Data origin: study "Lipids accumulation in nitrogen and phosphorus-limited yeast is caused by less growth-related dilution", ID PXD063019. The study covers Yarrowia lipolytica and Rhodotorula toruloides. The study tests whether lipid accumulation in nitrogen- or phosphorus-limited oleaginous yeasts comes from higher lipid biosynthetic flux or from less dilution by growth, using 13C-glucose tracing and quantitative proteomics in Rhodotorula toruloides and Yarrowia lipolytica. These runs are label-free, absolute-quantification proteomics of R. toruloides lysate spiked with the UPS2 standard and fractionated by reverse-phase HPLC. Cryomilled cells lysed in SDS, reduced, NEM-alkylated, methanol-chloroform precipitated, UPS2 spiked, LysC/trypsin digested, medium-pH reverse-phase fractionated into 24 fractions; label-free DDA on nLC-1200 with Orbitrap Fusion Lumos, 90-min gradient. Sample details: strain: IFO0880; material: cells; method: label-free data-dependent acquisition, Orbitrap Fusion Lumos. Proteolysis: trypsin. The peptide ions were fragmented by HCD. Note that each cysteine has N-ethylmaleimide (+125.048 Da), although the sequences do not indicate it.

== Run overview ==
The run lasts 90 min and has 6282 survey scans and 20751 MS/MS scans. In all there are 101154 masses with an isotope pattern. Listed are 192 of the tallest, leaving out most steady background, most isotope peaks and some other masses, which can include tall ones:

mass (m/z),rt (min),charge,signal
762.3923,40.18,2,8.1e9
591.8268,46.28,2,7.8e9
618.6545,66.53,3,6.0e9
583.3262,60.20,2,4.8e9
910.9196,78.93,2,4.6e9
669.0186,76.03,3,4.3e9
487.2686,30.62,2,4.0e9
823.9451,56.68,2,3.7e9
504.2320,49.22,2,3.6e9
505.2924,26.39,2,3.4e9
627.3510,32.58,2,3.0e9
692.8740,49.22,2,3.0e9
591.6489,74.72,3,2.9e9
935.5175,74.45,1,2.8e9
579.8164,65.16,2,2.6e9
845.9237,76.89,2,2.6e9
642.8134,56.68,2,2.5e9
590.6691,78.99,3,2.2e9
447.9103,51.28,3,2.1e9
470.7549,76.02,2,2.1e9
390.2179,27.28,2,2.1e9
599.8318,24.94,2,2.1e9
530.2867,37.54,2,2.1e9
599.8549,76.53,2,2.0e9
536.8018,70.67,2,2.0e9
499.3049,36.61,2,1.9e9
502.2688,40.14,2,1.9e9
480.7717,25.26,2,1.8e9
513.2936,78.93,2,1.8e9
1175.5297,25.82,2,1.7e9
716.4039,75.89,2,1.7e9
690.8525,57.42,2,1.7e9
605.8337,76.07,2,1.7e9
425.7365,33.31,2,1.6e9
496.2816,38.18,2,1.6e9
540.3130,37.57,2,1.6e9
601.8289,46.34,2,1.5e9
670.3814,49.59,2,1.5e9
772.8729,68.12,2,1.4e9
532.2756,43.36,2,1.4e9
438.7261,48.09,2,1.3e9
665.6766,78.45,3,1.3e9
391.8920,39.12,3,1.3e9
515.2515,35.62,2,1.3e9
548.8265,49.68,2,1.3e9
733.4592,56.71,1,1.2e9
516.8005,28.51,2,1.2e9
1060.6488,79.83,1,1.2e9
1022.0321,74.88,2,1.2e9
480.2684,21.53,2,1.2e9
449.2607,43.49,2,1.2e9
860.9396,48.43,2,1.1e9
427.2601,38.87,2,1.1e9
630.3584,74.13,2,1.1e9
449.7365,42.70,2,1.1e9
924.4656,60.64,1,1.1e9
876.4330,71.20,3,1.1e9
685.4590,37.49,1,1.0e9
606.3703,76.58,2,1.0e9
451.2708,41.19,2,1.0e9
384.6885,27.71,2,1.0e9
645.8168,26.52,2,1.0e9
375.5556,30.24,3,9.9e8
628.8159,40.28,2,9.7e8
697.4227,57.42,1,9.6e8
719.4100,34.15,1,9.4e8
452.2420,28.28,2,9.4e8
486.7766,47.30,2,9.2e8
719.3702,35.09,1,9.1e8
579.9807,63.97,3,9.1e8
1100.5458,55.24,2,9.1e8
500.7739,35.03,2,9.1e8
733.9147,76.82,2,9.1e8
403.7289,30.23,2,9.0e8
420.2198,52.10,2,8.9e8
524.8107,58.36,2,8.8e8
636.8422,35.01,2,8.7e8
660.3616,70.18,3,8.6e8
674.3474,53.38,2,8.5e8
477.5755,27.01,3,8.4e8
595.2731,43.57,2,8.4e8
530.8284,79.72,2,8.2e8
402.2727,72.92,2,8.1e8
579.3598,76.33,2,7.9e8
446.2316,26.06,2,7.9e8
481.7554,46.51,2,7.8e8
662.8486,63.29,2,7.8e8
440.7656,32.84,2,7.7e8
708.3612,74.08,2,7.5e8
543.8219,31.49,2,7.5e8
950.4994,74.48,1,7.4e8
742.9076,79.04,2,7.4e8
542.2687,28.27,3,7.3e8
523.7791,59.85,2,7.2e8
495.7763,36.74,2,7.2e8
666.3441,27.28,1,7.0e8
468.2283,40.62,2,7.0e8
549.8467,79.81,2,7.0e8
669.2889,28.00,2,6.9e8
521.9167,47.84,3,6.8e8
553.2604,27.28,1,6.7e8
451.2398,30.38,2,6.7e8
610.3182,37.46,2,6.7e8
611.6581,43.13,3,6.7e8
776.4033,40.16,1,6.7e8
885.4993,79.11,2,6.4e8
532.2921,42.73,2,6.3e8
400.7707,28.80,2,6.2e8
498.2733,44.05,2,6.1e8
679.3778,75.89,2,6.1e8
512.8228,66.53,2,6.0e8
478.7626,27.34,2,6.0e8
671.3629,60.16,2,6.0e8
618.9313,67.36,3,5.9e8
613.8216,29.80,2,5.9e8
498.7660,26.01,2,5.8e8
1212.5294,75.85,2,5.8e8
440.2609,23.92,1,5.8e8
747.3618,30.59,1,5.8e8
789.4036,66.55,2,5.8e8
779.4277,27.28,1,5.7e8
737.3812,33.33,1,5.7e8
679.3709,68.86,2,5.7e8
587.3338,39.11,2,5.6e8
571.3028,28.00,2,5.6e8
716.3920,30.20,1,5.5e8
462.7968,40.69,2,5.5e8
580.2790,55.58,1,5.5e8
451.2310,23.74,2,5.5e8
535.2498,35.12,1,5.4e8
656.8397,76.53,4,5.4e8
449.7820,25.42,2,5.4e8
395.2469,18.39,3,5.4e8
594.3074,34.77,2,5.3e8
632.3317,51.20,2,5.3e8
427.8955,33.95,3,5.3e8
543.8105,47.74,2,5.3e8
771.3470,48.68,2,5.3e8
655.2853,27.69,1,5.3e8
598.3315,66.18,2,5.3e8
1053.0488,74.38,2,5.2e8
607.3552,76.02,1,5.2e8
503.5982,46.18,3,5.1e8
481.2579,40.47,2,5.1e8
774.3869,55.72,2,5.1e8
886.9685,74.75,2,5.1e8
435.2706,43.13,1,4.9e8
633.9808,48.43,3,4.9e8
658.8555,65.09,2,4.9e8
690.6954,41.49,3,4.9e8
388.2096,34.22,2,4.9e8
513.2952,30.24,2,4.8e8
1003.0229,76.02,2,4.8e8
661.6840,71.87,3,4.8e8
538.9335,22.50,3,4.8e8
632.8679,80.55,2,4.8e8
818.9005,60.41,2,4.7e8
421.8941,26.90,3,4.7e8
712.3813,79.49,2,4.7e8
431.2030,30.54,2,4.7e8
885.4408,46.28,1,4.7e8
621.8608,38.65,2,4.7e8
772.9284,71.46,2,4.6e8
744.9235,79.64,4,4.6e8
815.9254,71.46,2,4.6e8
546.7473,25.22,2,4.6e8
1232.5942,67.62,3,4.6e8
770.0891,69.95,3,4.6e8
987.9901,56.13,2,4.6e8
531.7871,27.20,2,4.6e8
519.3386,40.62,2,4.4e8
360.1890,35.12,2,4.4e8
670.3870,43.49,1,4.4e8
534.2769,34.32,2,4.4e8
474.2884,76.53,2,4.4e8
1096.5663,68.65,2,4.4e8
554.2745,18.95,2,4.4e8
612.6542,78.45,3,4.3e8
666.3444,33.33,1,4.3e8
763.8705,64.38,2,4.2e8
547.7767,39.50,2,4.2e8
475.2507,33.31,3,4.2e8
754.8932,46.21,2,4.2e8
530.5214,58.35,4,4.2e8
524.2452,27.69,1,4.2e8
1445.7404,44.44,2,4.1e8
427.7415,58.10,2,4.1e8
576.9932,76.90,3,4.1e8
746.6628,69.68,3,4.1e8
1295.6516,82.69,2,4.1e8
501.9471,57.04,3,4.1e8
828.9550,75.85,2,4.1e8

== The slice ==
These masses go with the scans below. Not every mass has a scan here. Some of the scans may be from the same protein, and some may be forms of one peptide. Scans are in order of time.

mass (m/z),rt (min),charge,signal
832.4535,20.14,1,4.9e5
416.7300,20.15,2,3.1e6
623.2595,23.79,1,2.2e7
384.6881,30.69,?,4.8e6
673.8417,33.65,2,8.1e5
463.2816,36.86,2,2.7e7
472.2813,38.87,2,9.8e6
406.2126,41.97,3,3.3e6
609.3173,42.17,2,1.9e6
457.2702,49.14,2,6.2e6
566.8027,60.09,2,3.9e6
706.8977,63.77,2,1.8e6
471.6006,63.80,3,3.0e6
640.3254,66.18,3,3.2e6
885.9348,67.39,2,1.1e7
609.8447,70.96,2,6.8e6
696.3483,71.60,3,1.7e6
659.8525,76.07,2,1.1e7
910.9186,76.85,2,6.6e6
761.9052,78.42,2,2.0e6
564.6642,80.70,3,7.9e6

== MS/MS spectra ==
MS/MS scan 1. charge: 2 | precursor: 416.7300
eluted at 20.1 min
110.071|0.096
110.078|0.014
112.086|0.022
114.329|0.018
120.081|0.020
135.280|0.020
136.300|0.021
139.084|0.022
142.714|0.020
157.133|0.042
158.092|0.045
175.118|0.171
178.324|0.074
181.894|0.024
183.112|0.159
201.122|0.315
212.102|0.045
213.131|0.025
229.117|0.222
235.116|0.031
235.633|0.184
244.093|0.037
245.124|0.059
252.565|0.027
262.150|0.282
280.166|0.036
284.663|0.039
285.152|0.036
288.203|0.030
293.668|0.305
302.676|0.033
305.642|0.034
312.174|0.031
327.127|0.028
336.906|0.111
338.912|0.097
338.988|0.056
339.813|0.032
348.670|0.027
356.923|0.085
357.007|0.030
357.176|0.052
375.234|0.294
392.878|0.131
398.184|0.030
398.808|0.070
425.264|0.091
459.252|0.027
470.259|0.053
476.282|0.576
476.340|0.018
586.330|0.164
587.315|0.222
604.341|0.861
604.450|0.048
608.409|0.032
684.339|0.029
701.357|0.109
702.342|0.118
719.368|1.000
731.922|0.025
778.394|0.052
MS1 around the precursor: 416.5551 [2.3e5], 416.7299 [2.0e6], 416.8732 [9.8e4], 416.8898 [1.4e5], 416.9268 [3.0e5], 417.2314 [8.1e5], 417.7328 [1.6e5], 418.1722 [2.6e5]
Putative IDs:
1) LDQTISR, probability 0.95
From: Midasin (FGENESH: predicted gene_6.433, A0A0K3CGH4)
Peak labels: imm R-NH3 = 112.086; y1-NH3 = 158.092; y1 = 175.118; a2 = 201.122; b2 = 229.117; internal DQ = 244.093; y2-NH3 = 245.124; y2 = 262.150; y5-H2O^2+ = 293.668; y5^2+ = 302.676; b3 = 357.176; y3 = 375.234; y4-NH3 = 459.252; y4 = 476.282; y5-H2O = 586.330; y5-NH3 = 587.315; y5 = 604.341; y6-H2O = 701.357; y6-NH3 = 702.342; y6 = 719.368

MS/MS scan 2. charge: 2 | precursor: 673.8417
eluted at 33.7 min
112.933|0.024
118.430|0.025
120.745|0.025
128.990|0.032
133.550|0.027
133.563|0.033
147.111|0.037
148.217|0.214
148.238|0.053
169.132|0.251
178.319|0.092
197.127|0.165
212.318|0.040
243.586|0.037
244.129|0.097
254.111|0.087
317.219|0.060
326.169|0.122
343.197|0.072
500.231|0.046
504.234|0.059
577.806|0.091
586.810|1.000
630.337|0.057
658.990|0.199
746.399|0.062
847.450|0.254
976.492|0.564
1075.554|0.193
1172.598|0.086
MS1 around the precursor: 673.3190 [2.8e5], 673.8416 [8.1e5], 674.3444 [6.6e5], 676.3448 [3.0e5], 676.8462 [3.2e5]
Putative IDs:
1) SSPVETDTAAAAVK, probability 0.99
From: Uncharacterized protein (FGENESH: predicted gene_15.223, A0A0K3CUW2)
Peak labels: y1 = 147.111; internal PV-CO = 169.132; internal PV = 197.127; a3 = 244.129; b3-H2O = 254.111; y3 = 317.219; internal PVE = 326.169; b5 = 500.231; y12-H2O^2+ = 577.806; y12^2+ = 586.810; y13^2+ = 630.337; y8 = 746.399; y9 = 847.450; y10 = 976.492; y11 = 1075.554; y12 = 1172.598

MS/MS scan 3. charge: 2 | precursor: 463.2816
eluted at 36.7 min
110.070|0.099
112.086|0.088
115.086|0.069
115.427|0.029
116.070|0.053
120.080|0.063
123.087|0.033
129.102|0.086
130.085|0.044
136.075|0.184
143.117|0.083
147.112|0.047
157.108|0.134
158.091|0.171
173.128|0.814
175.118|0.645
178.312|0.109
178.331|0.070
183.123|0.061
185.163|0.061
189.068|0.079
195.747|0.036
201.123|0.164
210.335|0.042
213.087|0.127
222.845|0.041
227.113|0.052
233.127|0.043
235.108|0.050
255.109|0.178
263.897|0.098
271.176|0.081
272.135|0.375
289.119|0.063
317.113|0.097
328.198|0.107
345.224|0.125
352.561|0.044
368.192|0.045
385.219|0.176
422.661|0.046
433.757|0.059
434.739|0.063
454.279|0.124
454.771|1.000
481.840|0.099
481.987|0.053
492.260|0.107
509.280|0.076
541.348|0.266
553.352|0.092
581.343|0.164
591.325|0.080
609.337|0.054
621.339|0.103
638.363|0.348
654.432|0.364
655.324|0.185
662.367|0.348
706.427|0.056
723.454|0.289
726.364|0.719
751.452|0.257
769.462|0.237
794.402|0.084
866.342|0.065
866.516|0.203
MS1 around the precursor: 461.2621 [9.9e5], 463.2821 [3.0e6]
Putative IDs:
1) RDLPVGLR, probability 0.99
From: Midasin (FGENESH: predicted gene_6.433, A0A0K3CGH4)
Peak labels: imm R-NH3 = 112.086; y1-H2O = 157.108; y1-NH3 = 158.091; y1 = 175.118; b4-NH3^2+ = 233.127; b2-NH3 = 255.109; y5^2+ = 271.176; b2 = 272.135; y3-NH3 = 328.198; y3 = 345.224; b3-NH3 = 368.192; b3 = 385.219; prec-H2O^2+ = 454.279; prec-NH3^2+ = 454.771; y5 = 541.348; b5 = 581.343; b6-NH3 = 621.339; b6 = 638.363; y6 = 654.432; a7 = 723.454; b7 = 751.452; y7 = 769.462

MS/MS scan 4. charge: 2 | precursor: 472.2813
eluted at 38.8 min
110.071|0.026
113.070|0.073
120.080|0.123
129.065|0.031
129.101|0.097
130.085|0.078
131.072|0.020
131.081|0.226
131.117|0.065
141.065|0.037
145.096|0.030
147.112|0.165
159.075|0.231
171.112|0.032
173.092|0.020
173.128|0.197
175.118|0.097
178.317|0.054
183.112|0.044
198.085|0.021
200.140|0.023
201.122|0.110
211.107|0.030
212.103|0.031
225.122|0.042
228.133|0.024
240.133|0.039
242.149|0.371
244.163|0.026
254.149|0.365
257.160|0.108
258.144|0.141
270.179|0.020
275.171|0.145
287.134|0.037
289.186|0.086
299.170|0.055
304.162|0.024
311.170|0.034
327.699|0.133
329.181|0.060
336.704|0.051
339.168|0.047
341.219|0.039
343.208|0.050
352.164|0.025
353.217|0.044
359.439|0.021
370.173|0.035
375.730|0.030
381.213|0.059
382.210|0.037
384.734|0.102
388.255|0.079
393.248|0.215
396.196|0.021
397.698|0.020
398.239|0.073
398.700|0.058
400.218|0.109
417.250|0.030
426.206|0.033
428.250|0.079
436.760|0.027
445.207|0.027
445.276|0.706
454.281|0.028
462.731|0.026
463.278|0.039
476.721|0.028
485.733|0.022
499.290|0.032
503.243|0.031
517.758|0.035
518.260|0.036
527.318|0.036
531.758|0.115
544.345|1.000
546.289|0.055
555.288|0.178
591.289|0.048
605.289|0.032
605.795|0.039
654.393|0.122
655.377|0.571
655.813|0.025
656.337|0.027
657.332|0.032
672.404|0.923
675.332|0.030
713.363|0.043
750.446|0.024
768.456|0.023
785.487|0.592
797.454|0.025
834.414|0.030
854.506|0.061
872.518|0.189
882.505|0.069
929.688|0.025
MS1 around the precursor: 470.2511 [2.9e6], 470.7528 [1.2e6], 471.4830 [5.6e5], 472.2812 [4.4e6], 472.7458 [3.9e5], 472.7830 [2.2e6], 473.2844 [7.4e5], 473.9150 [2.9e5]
Putative IDs:
1) ASLQVGLQK, probability 0.99
From: Midasin (FGENESH: predicted gene_6.433, A0A0K3CGH4)
Peak labels: y1-H2O = 129.101; y1-NH3 = 130.085; a2 = 131.081; b2-H2O = 141.065; y1 = 147.112; b2 = 159.075; internal GL = 171.112; internal SL-CO = 173.128; internal SL-H2O = 183.112; internal QV-CO = 200.140; internal SL = 201.122; internal QV = 228.133; internal LQ = 242.149; a3 = 244.163; b3-H2O = 254.149; y2-H2O = 257.160; y2-NH3 = 258.144; internal VGL = 270.179; y2 = 275.171; internal GLQ = 299.170; internal SLQ-H2O = 311.170; internal SLQ = 329.181; y6^2+ = 336.704; internal LQV = 341.219; b4-H2O = 382.210; y7-NH3^2+ = 384.734; y3 = 388.255; y7^2+ = 393.248; internal LQVG = 398.239; b4 = 400.218; y4-NH3 = 428.250; y8^2+ = 436.760; y4 = 445.276; prec-H2O^2+ = 463.278; b5 = 499.290; y5-NH3 = 527.318; y5 = 544.345; y6-NH3 = 655.377; y6 = 672.404; y7-NH3 = 768.456; y7 = 785.487; b8 = 797.454; y8-H2O = 854.506; y8 = 872.518

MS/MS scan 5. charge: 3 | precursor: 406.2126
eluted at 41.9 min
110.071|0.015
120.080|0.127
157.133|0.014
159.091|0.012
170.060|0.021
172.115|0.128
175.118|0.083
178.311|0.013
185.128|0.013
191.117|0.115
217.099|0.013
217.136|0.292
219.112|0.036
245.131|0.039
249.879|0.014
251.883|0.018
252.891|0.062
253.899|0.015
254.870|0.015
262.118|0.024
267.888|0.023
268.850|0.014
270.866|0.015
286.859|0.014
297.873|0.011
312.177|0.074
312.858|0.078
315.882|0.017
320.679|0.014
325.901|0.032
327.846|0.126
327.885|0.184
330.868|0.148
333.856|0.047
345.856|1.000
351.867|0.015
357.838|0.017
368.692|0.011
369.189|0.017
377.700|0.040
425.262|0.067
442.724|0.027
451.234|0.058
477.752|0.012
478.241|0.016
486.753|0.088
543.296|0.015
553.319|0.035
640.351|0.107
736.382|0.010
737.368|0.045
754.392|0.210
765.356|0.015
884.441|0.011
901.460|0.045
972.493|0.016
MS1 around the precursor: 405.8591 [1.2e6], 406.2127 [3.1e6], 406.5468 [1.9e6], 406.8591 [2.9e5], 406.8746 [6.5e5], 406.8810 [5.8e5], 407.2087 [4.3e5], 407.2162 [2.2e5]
Putative IDs:
1) MIAFNSQIHR, probability 0.99
From: Midasin (FGENESH: predicted gene_6.433, A0A0K3CGH4)
Peak labels: imm H = 110.071; imm F = 120.080; y1 = 175.118; a2 = 217.136; b2 = 245.131; y2 = 312.177; y5^2+ = 320.679; y6-H2O^2+ = 368.692; y6-NH3^2+ = 369.189; y6^2+ = 377.700; y3 = 425.262; y7-NH3^2+ = 442.724; y7^2+ = 451.234; y8-H2O^2+ = 477.752; y8-NH3^2+ = 478.241; y8^2+ = 486.753; y9^2+ = 543.296; y4 = 553.319; y5 = 640.351; y6-H2O = 736.382; y6-NH3 = 737.368; y6 = 754.392; y7-NH3 = 884.441; y7 = 901.460; y8 = 972.493

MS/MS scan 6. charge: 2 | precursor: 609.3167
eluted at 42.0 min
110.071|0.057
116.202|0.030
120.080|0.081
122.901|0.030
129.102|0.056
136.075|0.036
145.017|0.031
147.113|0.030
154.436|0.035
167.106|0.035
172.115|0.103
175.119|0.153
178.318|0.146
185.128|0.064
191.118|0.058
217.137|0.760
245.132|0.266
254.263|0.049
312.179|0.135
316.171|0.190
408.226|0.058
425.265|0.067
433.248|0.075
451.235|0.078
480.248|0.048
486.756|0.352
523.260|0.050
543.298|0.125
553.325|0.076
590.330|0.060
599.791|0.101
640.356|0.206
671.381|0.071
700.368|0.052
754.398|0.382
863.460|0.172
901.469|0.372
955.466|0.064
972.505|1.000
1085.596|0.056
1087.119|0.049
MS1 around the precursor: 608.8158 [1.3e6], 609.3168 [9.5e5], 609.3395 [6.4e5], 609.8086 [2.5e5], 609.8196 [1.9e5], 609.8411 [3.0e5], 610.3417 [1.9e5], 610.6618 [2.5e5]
Putative IDs:
1) MIAFNSQIHR picked at isotope +1, probability 0.99
From: Midasin (FGENESH: predicted gene_6.433, A0A0K3CGH4)
Peak labels: imm H = 110.071; imm F = 120.080; y1 = 175.119; internal IA = 185.128; a2 = 217.137; b2 = 245.132; y2 = 312.179; b3 = 316.171; y3 = 425.265; y7^2+ = 451.235; y8^2+ = 486.756; y9^2+ = 543.298; y4 = 553.325; y5 = 640.356; y6 = 754.398; y7 = 901.469; y8 = 972.505; y9 = 1085.596

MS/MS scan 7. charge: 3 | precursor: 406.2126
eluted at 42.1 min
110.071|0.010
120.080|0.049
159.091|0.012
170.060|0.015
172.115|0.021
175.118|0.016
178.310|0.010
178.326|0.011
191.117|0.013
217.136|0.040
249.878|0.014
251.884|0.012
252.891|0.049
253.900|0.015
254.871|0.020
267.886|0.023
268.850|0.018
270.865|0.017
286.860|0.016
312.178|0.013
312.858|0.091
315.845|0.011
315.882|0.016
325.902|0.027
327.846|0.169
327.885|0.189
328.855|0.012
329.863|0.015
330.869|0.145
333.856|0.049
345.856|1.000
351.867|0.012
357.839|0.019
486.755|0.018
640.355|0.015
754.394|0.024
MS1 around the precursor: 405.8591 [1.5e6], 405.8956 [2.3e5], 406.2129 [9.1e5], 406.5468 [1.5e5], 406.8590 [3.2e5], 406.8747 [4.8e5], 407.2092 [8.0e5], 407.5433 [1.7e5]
The same precursor as scan 5 and at about the same time. Shared peaks include that scan's y1, y2, y5, y6 and y8^2+.
Putative IDs:
1) MIAFNSQIHR, probability 0.90
From: Midasin (FGENESH: predicted gene_6.433, A0A0K3CGH4)
Peak labels: imm H = 110.071; imm F = 120.080; y1 = 175.118; a2 = 217.136; y2 = 312.178; y8^2+ = 486.755; y5 = 640.355; y6 = 754.394

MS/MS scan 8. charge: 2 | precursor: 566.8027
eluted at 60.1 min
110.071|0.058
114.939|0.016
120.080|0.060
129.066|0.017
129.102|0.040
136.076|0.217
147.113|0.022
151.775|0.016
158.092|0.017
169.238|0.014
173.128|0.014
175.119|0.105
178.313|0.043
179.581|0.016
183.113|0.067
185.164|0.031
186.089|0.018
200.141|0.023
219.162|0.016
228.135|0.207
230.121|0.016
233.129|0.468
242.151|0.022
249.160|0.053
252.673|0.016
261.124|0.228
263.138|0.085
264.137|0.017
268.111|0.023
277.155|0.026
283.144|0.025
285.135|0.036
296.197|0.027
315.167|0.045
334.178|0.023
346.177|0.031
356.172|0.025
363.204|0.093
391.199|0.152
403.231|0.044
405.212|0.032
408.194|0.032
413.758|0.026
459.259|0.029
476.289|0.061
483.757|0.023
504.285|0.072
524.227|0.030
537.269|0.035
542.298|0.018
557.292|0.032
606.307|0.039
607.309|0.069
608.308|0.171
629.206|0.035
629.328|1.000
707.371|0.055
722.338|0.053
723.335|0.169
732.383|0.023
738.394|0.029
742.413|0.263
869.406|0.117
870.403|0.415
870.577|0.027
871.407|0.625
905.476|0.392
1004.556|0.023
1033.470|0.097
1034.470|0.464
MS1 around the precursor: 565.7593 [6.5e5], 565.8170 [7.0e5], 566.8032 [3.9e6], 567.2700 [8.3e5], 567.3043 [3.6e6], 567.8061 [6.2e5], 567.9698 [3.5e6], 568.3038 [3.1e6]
Putative IDs:
1) GAVYIPELDR, probability 0.99
From: Midasin (FGENESH: predicted gene_6.433, A0A0K3CGH4)
Peak labels: b2 = 129.066; imm Y = 136.076; y1-NH3 = 158.092; y1 = 175.119; a3 = 200.141; b3 = 228.135; y5^2+ = 315.167; internal AVY = 334.178; a4 = 363.204; b4 = 391.199; y3 = 403.231; a5 = 476.289; b5 = 504.285; y5 = 629.328; y6 = 742.413; y7 = 905.476

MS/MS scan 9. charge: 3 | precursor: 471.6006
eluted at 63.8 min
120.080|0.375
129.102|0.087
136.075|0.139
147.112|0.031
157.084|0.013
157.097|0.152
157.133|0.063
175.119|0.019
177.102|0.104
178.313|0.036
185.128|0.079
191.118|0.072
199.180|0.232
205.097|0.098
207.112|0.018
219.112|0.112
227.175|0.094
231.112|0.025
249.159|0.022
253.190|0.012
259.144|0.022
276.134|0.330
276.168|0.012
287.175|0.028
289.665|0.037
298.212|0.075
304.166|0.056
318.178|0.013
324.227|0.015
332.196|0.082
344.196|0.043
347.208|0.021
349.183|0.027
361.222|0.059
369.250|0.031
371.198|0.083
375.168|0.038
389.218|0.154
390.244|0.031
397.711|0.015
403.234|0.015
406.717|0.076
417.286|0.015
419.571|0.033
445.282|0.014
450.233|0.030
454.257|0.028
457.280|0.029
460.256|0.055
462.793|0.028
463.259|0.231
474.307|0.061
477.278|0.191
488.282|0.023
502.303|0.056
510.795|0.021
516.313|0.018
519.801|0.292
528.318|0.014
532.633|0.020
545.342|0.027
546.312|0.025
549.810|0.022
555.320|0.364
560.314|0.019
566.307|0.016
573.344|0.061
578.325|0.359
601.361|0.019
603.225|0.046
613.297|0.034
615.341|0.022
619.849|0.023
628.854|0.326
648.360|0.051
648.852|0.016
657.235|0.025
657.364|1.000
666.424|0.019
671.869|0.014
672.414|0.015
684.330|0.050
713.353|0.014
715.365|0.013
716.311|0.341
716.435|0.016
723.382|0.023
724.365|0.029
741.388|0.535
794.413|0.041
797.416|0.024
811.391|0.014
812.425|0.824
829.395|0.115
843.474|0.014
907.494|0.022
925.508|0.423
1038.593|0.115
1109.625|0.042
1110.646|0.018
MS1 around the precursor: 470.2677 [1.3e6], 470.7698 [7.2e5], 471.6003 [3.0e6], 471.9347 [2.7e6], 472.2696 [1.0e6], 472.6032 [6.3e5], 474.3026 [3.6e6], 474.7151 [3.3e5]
Putative IDs:
1) VGFALLAYTSSRK, probability 0.99
From: Midasin (FGENESH: predicted gene_6.433, A0A0K3CGH4)
Peak labels: imm F = 120.080; a2 = 129.102; imm Y = 136.075; y1 = 147.112; b2 = 157.097; internal AL-CO = 157.133; internal GF-CO = 177.102; internal AL = 185.128; internal FA-CO = 191.118; internal LL-CO = 199.180; internal GF = 205.097; internal FA = 219.112; internal LL = 227.175; internal GFA = 276.134; a3 = 276.168; y5^2+ = 289.665; internal ALL = 298.212; b3 = 304.166; internal FAL = 332.196; internal ALLA = 369.250; y6^2+ = 371.198; internal GFAL = 389.218; y3 = 390.244; y7-H2O^2+ = 397.711; y7^2+ = 406.717; y11^3+ = 419.571; internal FALL = 445.282; y8-H2O^2+ = 454.257; y4-NH3 = 460.256; y8^2+ = 463.259; y4 = 477.278; b5 = 488.282; y9-H2O^2+ = 510.795; y9^2+ = 519.801; y10-H2O^2+ = 546.312; y10^2+ = 555.320; y5-H2O = 560.314; y5 = 578.325; y11-H2O^2+ = 619.849; y11^2+ = 628.854; y12-H2O^2+ = 648.360; y12-NH3^2+ = 648.852; y12^2+ = 657.364; b7 = 672.414; y6-H2O = 723.382; y6-NH3 = 724.365; y6 = 741.388; y7-H2O = 794.413; y7 = 812.425; y8-H2O = 907.494; y8 = 925.508; y9 = 1038.593; y10 = 1109.625

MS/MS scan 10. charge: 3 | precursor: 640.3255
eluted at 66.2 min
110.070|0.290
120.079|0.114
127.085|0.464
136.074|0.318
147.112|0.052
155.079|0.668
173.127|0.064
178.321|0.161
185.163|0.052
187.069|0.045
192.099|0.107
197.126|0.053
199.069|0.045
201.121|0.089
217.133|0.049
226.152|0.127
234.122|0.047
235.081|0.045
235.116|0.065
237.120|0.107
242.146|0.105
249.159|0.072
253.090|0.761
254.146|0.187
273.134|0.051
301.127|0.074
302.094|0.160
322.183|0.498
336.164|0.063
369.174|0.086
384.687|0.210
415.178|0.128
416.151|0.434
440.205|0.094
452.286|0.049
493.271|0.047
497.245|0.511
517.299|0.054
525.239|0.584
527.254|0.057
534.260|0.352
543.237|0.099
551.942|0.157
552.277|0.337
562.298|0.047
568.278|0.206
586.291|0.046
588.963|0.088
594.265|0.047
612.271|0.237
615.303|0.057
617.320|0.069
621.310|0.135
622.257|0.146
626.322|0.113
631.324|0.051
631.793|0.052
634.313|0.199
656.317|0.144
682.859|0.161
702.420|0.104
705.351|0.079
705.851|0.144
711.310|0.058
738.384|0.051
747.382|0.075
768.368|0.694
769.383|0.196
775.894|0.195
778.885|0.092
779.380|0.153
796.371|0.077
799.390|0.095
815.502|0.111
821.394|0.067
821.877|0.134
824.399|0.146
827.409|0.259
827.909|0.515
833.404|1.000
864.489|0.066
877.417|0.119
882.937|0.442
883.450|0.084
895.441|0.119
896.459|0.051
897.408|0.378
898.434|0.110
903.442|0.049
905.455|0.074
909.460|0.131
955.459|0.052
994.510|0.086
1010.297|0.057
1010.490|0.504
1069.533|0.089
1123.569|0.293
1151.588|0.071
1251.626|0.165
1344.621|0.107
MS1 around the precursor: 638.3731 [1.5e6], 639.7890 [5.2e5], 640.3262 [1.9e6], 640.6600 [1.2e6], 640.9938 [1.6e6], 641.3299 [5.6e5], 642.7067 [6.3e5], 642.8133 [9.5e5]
Putative IDs:
1) GPVN[Deamidated]GEIQIIEPHPDFR, probability 0.99
From: Midasin (FGENESH: predicted gene_6.433, A0A0K3CGH4)
Peak labels: imm H = 110.070; imm F = 120.079; a2 = 127.085; b2 = 155.079; internal GE = 187.069; internal PV = 197.126; a3 = 226.152; internal PH = 235.116; internal IQ = 242.146; b3 = 254.146; internal N[Deamidated]GE = 302.094; y2 = 322.183; y5^2+ = 336.164; b4 = 369.174; y6^2+ = 384.687; internal N[Deamidated]GEI = 415.178; y7-H2O^2+ = 440.205; y8-NH3^2+ = 497.245; y4 = 534.260; y9^2+ = 562.298; y15^3+ = 588.963; y10-H2O^2+ = 617.320; y16^3+ = 621.310; y10^2+ = 626.322; prec-H2O^3+ = 634.313; y11^2+ = 682.859; y12-H2O^2+ = 738.384; y12^2+ = 747.382; y6 = 768.368; y13^2+ = 775.894; b8 = 796.371; b15^2+ = 799.390; y14-H2O^2+ = 824.399; y14^2+ = 833.404; y15^2+ = 882.937; y7 = 897.408; b9 = 909.460; y8 = 1010.490; y9 = 1123.569; b11 = 1151.588; y10 = 1251.626

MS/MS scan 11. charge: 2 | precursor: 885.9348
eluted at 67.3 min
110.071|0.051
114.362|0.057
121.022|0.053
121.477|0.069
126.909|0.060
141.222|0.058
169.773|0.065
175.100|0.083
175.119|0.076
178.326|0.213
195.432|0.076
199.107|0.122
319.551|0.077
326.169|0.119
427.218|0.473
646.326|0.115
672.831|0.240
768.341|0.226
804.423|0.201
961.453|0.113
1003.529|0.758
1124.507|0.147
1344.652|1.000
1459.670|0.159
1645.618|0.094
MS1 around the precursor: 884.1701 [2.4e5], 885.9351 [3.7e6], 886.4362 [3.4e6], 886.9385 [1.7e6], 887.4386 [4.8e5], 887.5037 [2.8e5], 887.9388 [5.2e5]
Putative IDs:
1) TPLDPEDPLFGSAAQGR, probability 0.90
From: BY PROTMAP: gi|342319308|gb|EGU11257.1| Nuclear pore complex protein [Rhodotorula glutinis ATCC 204091] (FGENESH: predicted gene_1.734, A0A0K3C7R5)
Peak labels: y1 = 175.119; b2 = 199.107; internal PLD = 326.169; b4 = 427.218; y7 = 646.326; y13^2+ = 672.831; b7 = 768.341; y10 = 1003.529; y13 = 1344.652; y14 = 1459.670

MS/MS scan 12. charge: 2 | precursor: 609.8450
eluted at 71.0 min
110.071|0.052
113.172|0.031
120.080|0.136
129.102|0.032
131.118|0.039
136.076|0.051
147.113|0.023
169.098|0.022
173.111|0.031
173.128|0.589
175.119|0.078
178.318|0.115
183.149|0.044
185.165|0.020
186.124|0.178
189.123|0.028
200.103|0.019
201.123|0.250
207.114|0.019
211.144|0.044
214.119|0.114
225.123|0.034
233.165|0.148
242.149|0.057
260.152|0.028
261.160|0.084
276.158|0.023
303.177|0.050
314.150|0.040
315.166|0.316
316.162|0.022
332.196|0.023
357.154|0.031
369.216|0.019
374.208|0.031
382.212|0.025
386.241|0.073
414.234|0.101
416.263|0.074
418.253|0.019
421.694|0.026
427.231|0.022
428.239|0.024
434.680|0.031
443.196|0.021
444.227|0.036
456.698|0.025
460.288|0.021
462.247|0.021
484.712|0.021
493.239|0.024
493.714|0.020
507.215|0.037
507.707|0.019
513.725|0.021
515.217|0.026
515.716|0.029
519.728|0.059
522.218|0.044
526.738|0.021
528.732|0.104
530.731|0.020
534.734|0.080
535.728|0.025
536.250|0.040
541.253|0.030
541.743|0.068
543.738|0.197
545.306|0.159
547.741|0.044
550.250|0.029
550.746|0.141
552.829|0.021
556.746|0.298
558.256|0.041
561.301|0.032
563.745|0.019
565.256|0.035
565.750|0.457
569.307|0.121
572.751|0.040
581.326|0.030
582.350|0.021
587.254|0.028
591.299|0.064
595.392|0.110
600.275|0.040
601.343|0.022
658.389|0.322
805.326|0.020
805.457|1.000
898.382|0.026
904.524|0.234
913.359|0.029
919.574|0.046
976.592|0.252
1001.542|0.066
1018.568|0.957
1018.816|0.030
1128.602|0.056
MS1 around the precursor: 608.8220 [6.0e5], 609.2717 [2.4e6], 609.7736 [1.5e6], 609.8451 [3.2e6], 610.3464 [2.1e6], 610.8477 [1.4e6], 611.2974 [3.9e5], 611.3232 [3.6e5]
Putative IDs:
1) TVNVFLELQR, probability 0.99
From: Midasin (FGENESH: predicted gene_6.433, A0A0K3CGH4)
Peak labels: imm F = 120.080; a2 = 173.128; y1 = 175.119; internal VN-CO = 186.124; b2 = 201.123; internal VN = 214.119; internal FL-CO = 233.165; internal LQ = 242.149; internal FL = 261.160; y2 = 303.177; b3 = 315.166; a4 = 386.241; b4 = 414.234; y3 = 416.263; y4 = 545.306; b5 = 561.301; y5 = 658.389; y6 = 805.457; y7 = 904.524; y8-NH3 = 1001.542; y8 = 1018.568

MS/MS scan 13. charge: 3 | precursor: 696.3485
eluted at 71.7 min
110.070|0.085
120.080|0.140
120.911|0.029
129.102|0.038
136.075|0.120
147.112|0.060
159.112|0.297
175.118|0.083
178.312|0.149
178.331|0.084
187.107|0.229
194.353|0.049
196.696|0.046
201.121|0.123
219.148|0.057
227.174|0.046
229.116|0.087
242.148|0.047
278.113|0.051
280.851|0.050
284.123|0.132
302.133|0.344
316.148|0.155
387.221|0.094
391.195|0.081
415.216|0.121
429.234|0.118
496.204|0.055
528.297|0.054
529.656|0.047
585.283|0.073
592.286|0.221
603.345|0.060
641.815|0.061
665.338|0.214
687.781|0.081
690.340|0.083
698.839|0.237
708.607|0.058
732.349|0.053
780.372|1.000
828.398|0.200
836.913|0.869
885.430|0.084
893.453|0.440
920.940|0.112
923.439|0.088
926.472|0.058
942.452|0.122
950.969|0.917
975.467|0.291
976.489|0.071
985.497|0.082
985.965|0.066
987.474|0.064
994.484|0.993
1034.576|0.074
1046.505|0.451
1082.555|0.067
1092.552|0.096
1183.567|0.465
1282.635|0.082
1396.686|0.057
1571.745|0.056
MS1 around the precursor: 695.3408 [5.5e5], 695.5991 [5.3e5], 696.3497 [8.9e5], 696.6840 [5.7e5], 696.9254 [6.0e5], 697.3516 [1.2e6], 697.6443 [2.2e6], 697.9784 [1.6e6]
Putative IDs:
1) VSDLLYNVHAFYGQYAAR, probability 0.99
From: Midasin (FGENESH: predicted gene_6.433, A0A0K3CGH4)
Peak labels: imm H = 110.070; imm F = 120.080; imm Y = 136.075; a2 = 159.112; y1 = 175.118; b2 = 187.107; internal DL-CO = 201.121; internal LL = 227.174; internal DL = 229.116; internal YN = 278.113; b3-H2O = 284.123; b3 = 302.133; internal SDL = 316.148; a4 = 387.221; internal LYN = 391.195; b4 = 415.216; internal SDLL = 429.234; b5 = 528.297; y10^2+ = 592.286; y11^2+ = 641.815; y6 = 665.338; prec-H2O^3+ = 690.340; y12^2+ = 698.839; y13^2+ = 780.372; y7 = 828.398; y14^2+ = 836.913; y15^2+ = 893.453; y16-NH3^2+ = 942.452; y16^2+ = 950.969; y8 = 975.467; y17-NH3^2+ = 985.965; y17^2+ = 994.484; y9 = 1046.505; y10 = 1183.567; y11 = 1282.635; y12 = 1396.686

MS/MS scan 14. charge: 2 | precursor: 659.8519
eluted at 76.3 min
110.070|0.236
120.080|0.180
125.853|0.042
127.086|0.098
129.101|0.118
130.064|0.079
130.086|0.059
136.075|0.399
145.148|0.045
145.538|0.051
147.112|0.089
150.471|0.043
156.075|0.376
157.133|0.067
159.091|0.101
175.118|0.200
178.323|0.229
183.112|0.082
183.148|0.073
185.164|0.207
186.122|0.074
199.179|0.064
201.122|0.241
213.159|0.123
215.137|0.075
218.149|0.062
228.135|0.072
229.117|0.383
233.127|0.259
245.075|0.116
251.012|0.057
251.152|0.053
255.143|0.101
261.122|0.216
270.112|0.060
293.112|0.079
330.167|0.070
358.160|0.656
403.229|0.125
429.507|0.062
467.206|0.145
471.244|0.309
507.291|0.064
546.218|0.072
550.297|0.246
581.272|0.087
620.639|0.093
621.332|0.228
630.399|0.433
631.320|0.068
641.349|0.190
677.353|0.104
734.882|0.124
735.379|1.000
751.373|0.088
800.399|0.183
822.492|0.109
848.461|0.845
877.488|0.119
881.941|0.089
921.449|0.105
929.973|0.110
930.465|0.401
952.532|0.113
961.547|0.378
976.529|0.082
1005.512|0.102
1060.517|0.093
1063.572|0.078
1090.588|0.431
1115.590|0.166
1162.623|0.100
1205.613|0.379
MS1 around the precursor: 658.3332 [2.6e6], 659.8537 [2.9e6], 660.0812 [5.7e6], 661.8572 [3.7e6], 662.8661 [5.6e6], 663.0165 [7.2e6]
Putative IDs:
1) IDELLNAFVER, probability 0.99
From: BY PROTMAP: gi|342319308|gb|EGU11257.1| Nuclear pore complex protein [Rhodotorula glutinis ATCC 204091] (FGENESH: predicted gene_1.734, A0A0K3C7R5)
Peak labels: imm F = 120.080; y1 = 175.118; a2 = 201.122; internal LN = 228.135; b2 = 229.117; internal DE = 245.075; a3 = 330.167; b3 = 358.160; y3 = 403.229; b4 = 471.244; y4 = 550.297; y5 = 621.332; y6 = 735.379; y7 = 848.461; y8 = 961.547; y9 = 1090.588; y10 = 1205.613

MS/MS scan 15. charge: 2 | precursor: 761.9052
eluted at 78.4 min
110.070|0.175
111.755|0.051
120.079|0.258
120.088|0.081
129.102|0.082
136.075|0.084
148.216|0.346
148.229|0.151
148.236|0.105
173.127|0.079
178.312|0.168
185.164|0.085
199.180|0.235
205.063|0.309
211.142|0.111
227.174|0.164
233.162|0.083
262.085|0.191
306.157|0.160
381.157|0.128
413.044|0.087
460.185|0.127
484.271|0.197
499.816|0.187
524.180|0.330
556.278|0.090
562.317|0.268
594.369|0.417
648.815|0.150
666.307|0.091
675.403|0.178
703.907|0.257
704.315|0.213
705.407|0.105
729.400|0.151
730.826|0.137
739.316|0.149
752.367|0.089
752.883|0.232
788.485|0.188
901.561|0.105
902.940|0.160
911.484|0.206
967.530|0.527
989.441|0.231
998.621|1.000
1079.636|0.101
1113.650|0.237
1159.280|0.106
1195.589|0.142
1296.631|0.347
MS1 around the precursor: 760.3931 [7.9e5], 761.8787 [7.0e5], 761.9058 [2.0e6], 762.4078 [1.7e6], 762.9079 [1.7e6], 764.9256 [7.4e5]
Putative IDs:
1) M[Oxidation]GGFDPILLSSGALK picked at isotope +1, probability 0.99
From: Midasin (FGENESH: predicted gene_6.433, A0A0K3CGH4)
Peak labels: imm F = 120.079; y1-H2O = 129.102; b2 = 205.063; b3 = 262.085; y10^2+ = 499.816; b5 = 524.180; y6 = 562.317; y7 = 675.403; prec-CH4SO^2+ = 729.400; prec-NH3^2+ = 752.883; y8 = 788.485; y9 = 901.561; y10 = 998.621; y11 = 1113.650

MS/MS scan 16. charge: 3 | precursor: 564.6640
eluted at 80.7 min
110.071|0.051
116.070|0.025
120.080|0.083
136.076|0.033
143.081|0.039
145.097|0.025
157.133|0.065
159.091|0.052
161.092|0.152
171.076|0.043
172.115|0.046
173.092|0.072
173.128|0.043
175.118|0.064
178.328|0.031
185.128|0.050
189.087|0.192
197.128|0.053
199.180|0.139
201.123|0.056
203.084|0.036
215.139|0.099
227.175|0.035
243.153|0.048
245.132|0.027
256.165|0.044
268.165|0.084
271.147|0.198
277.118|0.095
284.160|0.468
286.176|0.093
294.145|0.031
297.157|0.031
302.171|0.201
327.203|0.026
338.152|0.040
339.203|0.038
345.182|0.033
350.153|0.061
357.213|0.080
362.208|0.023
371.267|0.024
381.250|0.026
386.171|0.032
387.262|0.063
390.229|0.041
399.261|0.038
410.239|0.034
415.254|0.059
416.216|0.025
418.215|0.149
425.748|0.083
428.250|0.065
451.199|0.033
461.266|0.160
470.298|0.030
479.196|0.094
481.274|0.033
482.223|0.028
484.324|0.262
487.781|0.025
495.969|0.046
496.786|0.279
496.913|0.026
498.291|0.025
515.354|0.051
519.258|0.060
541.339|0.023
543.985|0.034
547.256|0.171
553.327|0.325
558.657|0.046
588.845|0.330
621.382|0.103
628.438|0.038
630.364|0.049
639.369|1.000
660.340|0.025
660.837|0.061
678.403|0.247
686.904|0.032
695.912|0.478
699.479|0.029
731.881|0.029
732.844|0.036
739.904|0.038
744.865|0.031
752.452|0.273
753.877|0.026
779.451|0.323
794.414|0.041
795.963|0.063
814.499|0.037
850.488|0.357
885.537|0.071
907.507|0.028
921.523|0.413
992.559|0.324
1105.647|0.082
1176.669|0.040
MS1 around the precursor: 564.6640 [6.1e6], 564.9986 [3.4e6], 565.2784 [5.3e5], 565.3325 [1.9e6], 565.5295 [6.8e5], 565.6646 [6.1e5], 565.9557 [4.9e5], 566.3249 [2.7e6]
Putative IDs:
1) TSLITALAAATGHPLVR, probability 0.99
From: Midasin (FGENESH: predicted gene_6.433, A0A0K3CGH4)
Peak labels: imm H = 110.071; internal AA = 143.081; internal TA-CO = 145.097; internal AL-CO = 157.133; a2 = 161.092; b2-H2O = 171.076; internal TA = 173.092; internal SL-CO = 173.128; y1 = 175.118; internal AL = 185.128; b2 = 189.087; internal IT-H2O = 197.128; internal LI-CO = 199.180; internal SL = 201.123; internal IT = 215.139; internal LI = 227.175; internal ALA = 256.165; internal ITA-H2O = 268.165; b3-H2O = 284.160; internal ITA = 286.176; b3 = 302.171; internal ALAA = 327.203; internal TALA = 357.213; a4 = 387.262; y7^2+ = 390.229; internal LITA = 399.261; b4 = 415.254; y8^2+ = 425.748; y9^2+ = 461.266; y4 = 484.324; y10-H2O^2+ = 487.781; y10^2+ = 496.786; b5-H2O = 498.291; y11^2+ = 553.327; prec-H2O^3+ = 558.657; y12^2+ = 588.845; y5 = 621.382; y13-H2O^2+ = 630.364; y13^2+ = 639.369; y6 = 678.403; y14-H2O^2+ = 686.904; y14^2+ = 695.912; y15^2+ = 752.452; y7 = 779.451; y16^2+ = 795.963; y8 = 850.488; y9 = 921.523; y10 = 992.559; y11 = 1105.647

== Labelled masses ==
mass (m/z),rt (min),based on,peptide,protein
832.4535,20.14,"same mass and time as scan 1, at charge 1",LDQTISR,Midasin (A0A0K3CGH4)
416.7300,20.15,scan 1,LDQTISR,Midasin (A0A0K3CGH4)
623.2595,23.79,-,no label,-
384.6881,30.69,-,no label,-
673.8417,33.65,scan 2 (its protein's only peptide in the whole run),SSPVETDTAAAAVK,Uncharacterized protein (A0A0K3CUW2) (rests on one peptide)
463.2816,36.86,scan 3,RDLPVGLR,Midasin (A0A0K3CGH4)
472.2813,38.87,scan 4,ASLQVGLQK,Midasin (A0A0K3CGH4)
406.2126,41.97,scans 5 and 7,MIAFNSQIHR,Midasin (A0A0K3CGH4)
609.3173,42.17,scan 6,MIAFNSQIHR picked at isotope +1,Midasin (A0A0K3CGH4)
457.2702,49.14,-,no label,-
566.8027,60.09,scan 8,GAVYIPELDR,Midasin (A0A0K3CGH4)
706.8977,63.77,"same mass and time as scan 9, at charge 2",VGFALLAYTSSRK,Midasin (A0A0K3CGH4)
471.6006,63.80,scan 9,VGFALLAYTSSRK,Midasin (A0A0K3CGH4)
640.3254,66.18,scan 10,GPVN[Deamidated]GEIQIIEPHPDFR,Midasin (A0A0K3CGH4)
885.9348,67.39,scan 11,TPLDPEDPLFGSAAQGR,BY PROTMAP: gi|342319308|gb|EGU11257.1| Nuclear pore complex protein [Rhodotorula glutinis ATCC 204091] (A0A0K3C7R5)
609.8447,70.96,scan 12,TVNVFLELQR,Midasin (A0A0K3CGH4)
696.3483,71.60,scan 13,VSDLLYNVHAFYGQYAAR,Midasin (A0A0K3CGH4)
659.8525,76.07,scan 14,IDELLNAFVER,BY PROTMAP: gi|342319308|gb|EGU11257.1| Nuclear pore complex protein [Rhodotorula glutinis ATCC 204091] (A0A0K3C7R5)
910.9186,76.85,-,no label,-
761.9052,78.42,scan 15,M[Oxidation]GGFDPILLSSGALK picked at isotope +1,Midasin (A0A0K3CGH4)
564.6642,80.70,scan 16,TSLITALAAATGHPLVR,Midasin (A0A0K3CGH4)

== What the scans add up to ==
- Scans 1, 3, 4, 5, 6, 7, 8, 9, 10, 12, 13, 15 and 16: 11 peptides of Midasin (FGENESH: predicted gene_6.433, A0A0K3CGH4). These scans cover residues 1154-1161, 1516-1525, 1691-1699, 2043-2059, 2127-2136, 2202-2211, 2539-2555, 3362-3374, 3818-3835, 3944-3950 and 4216-4230 of its 5355 residues.
- Scans 11 and 14: 2 peptides of BY PROTMAP: gi|342319308|gb|EGU11257.1| Nuclear pore complex protein [Rhodotorula glutinis ATCC 204091] (FGENESH: predicted gene_1.734, A0A0K3C7R5). These scans cover residues 336-352 and 393-403 of its 2763 residues.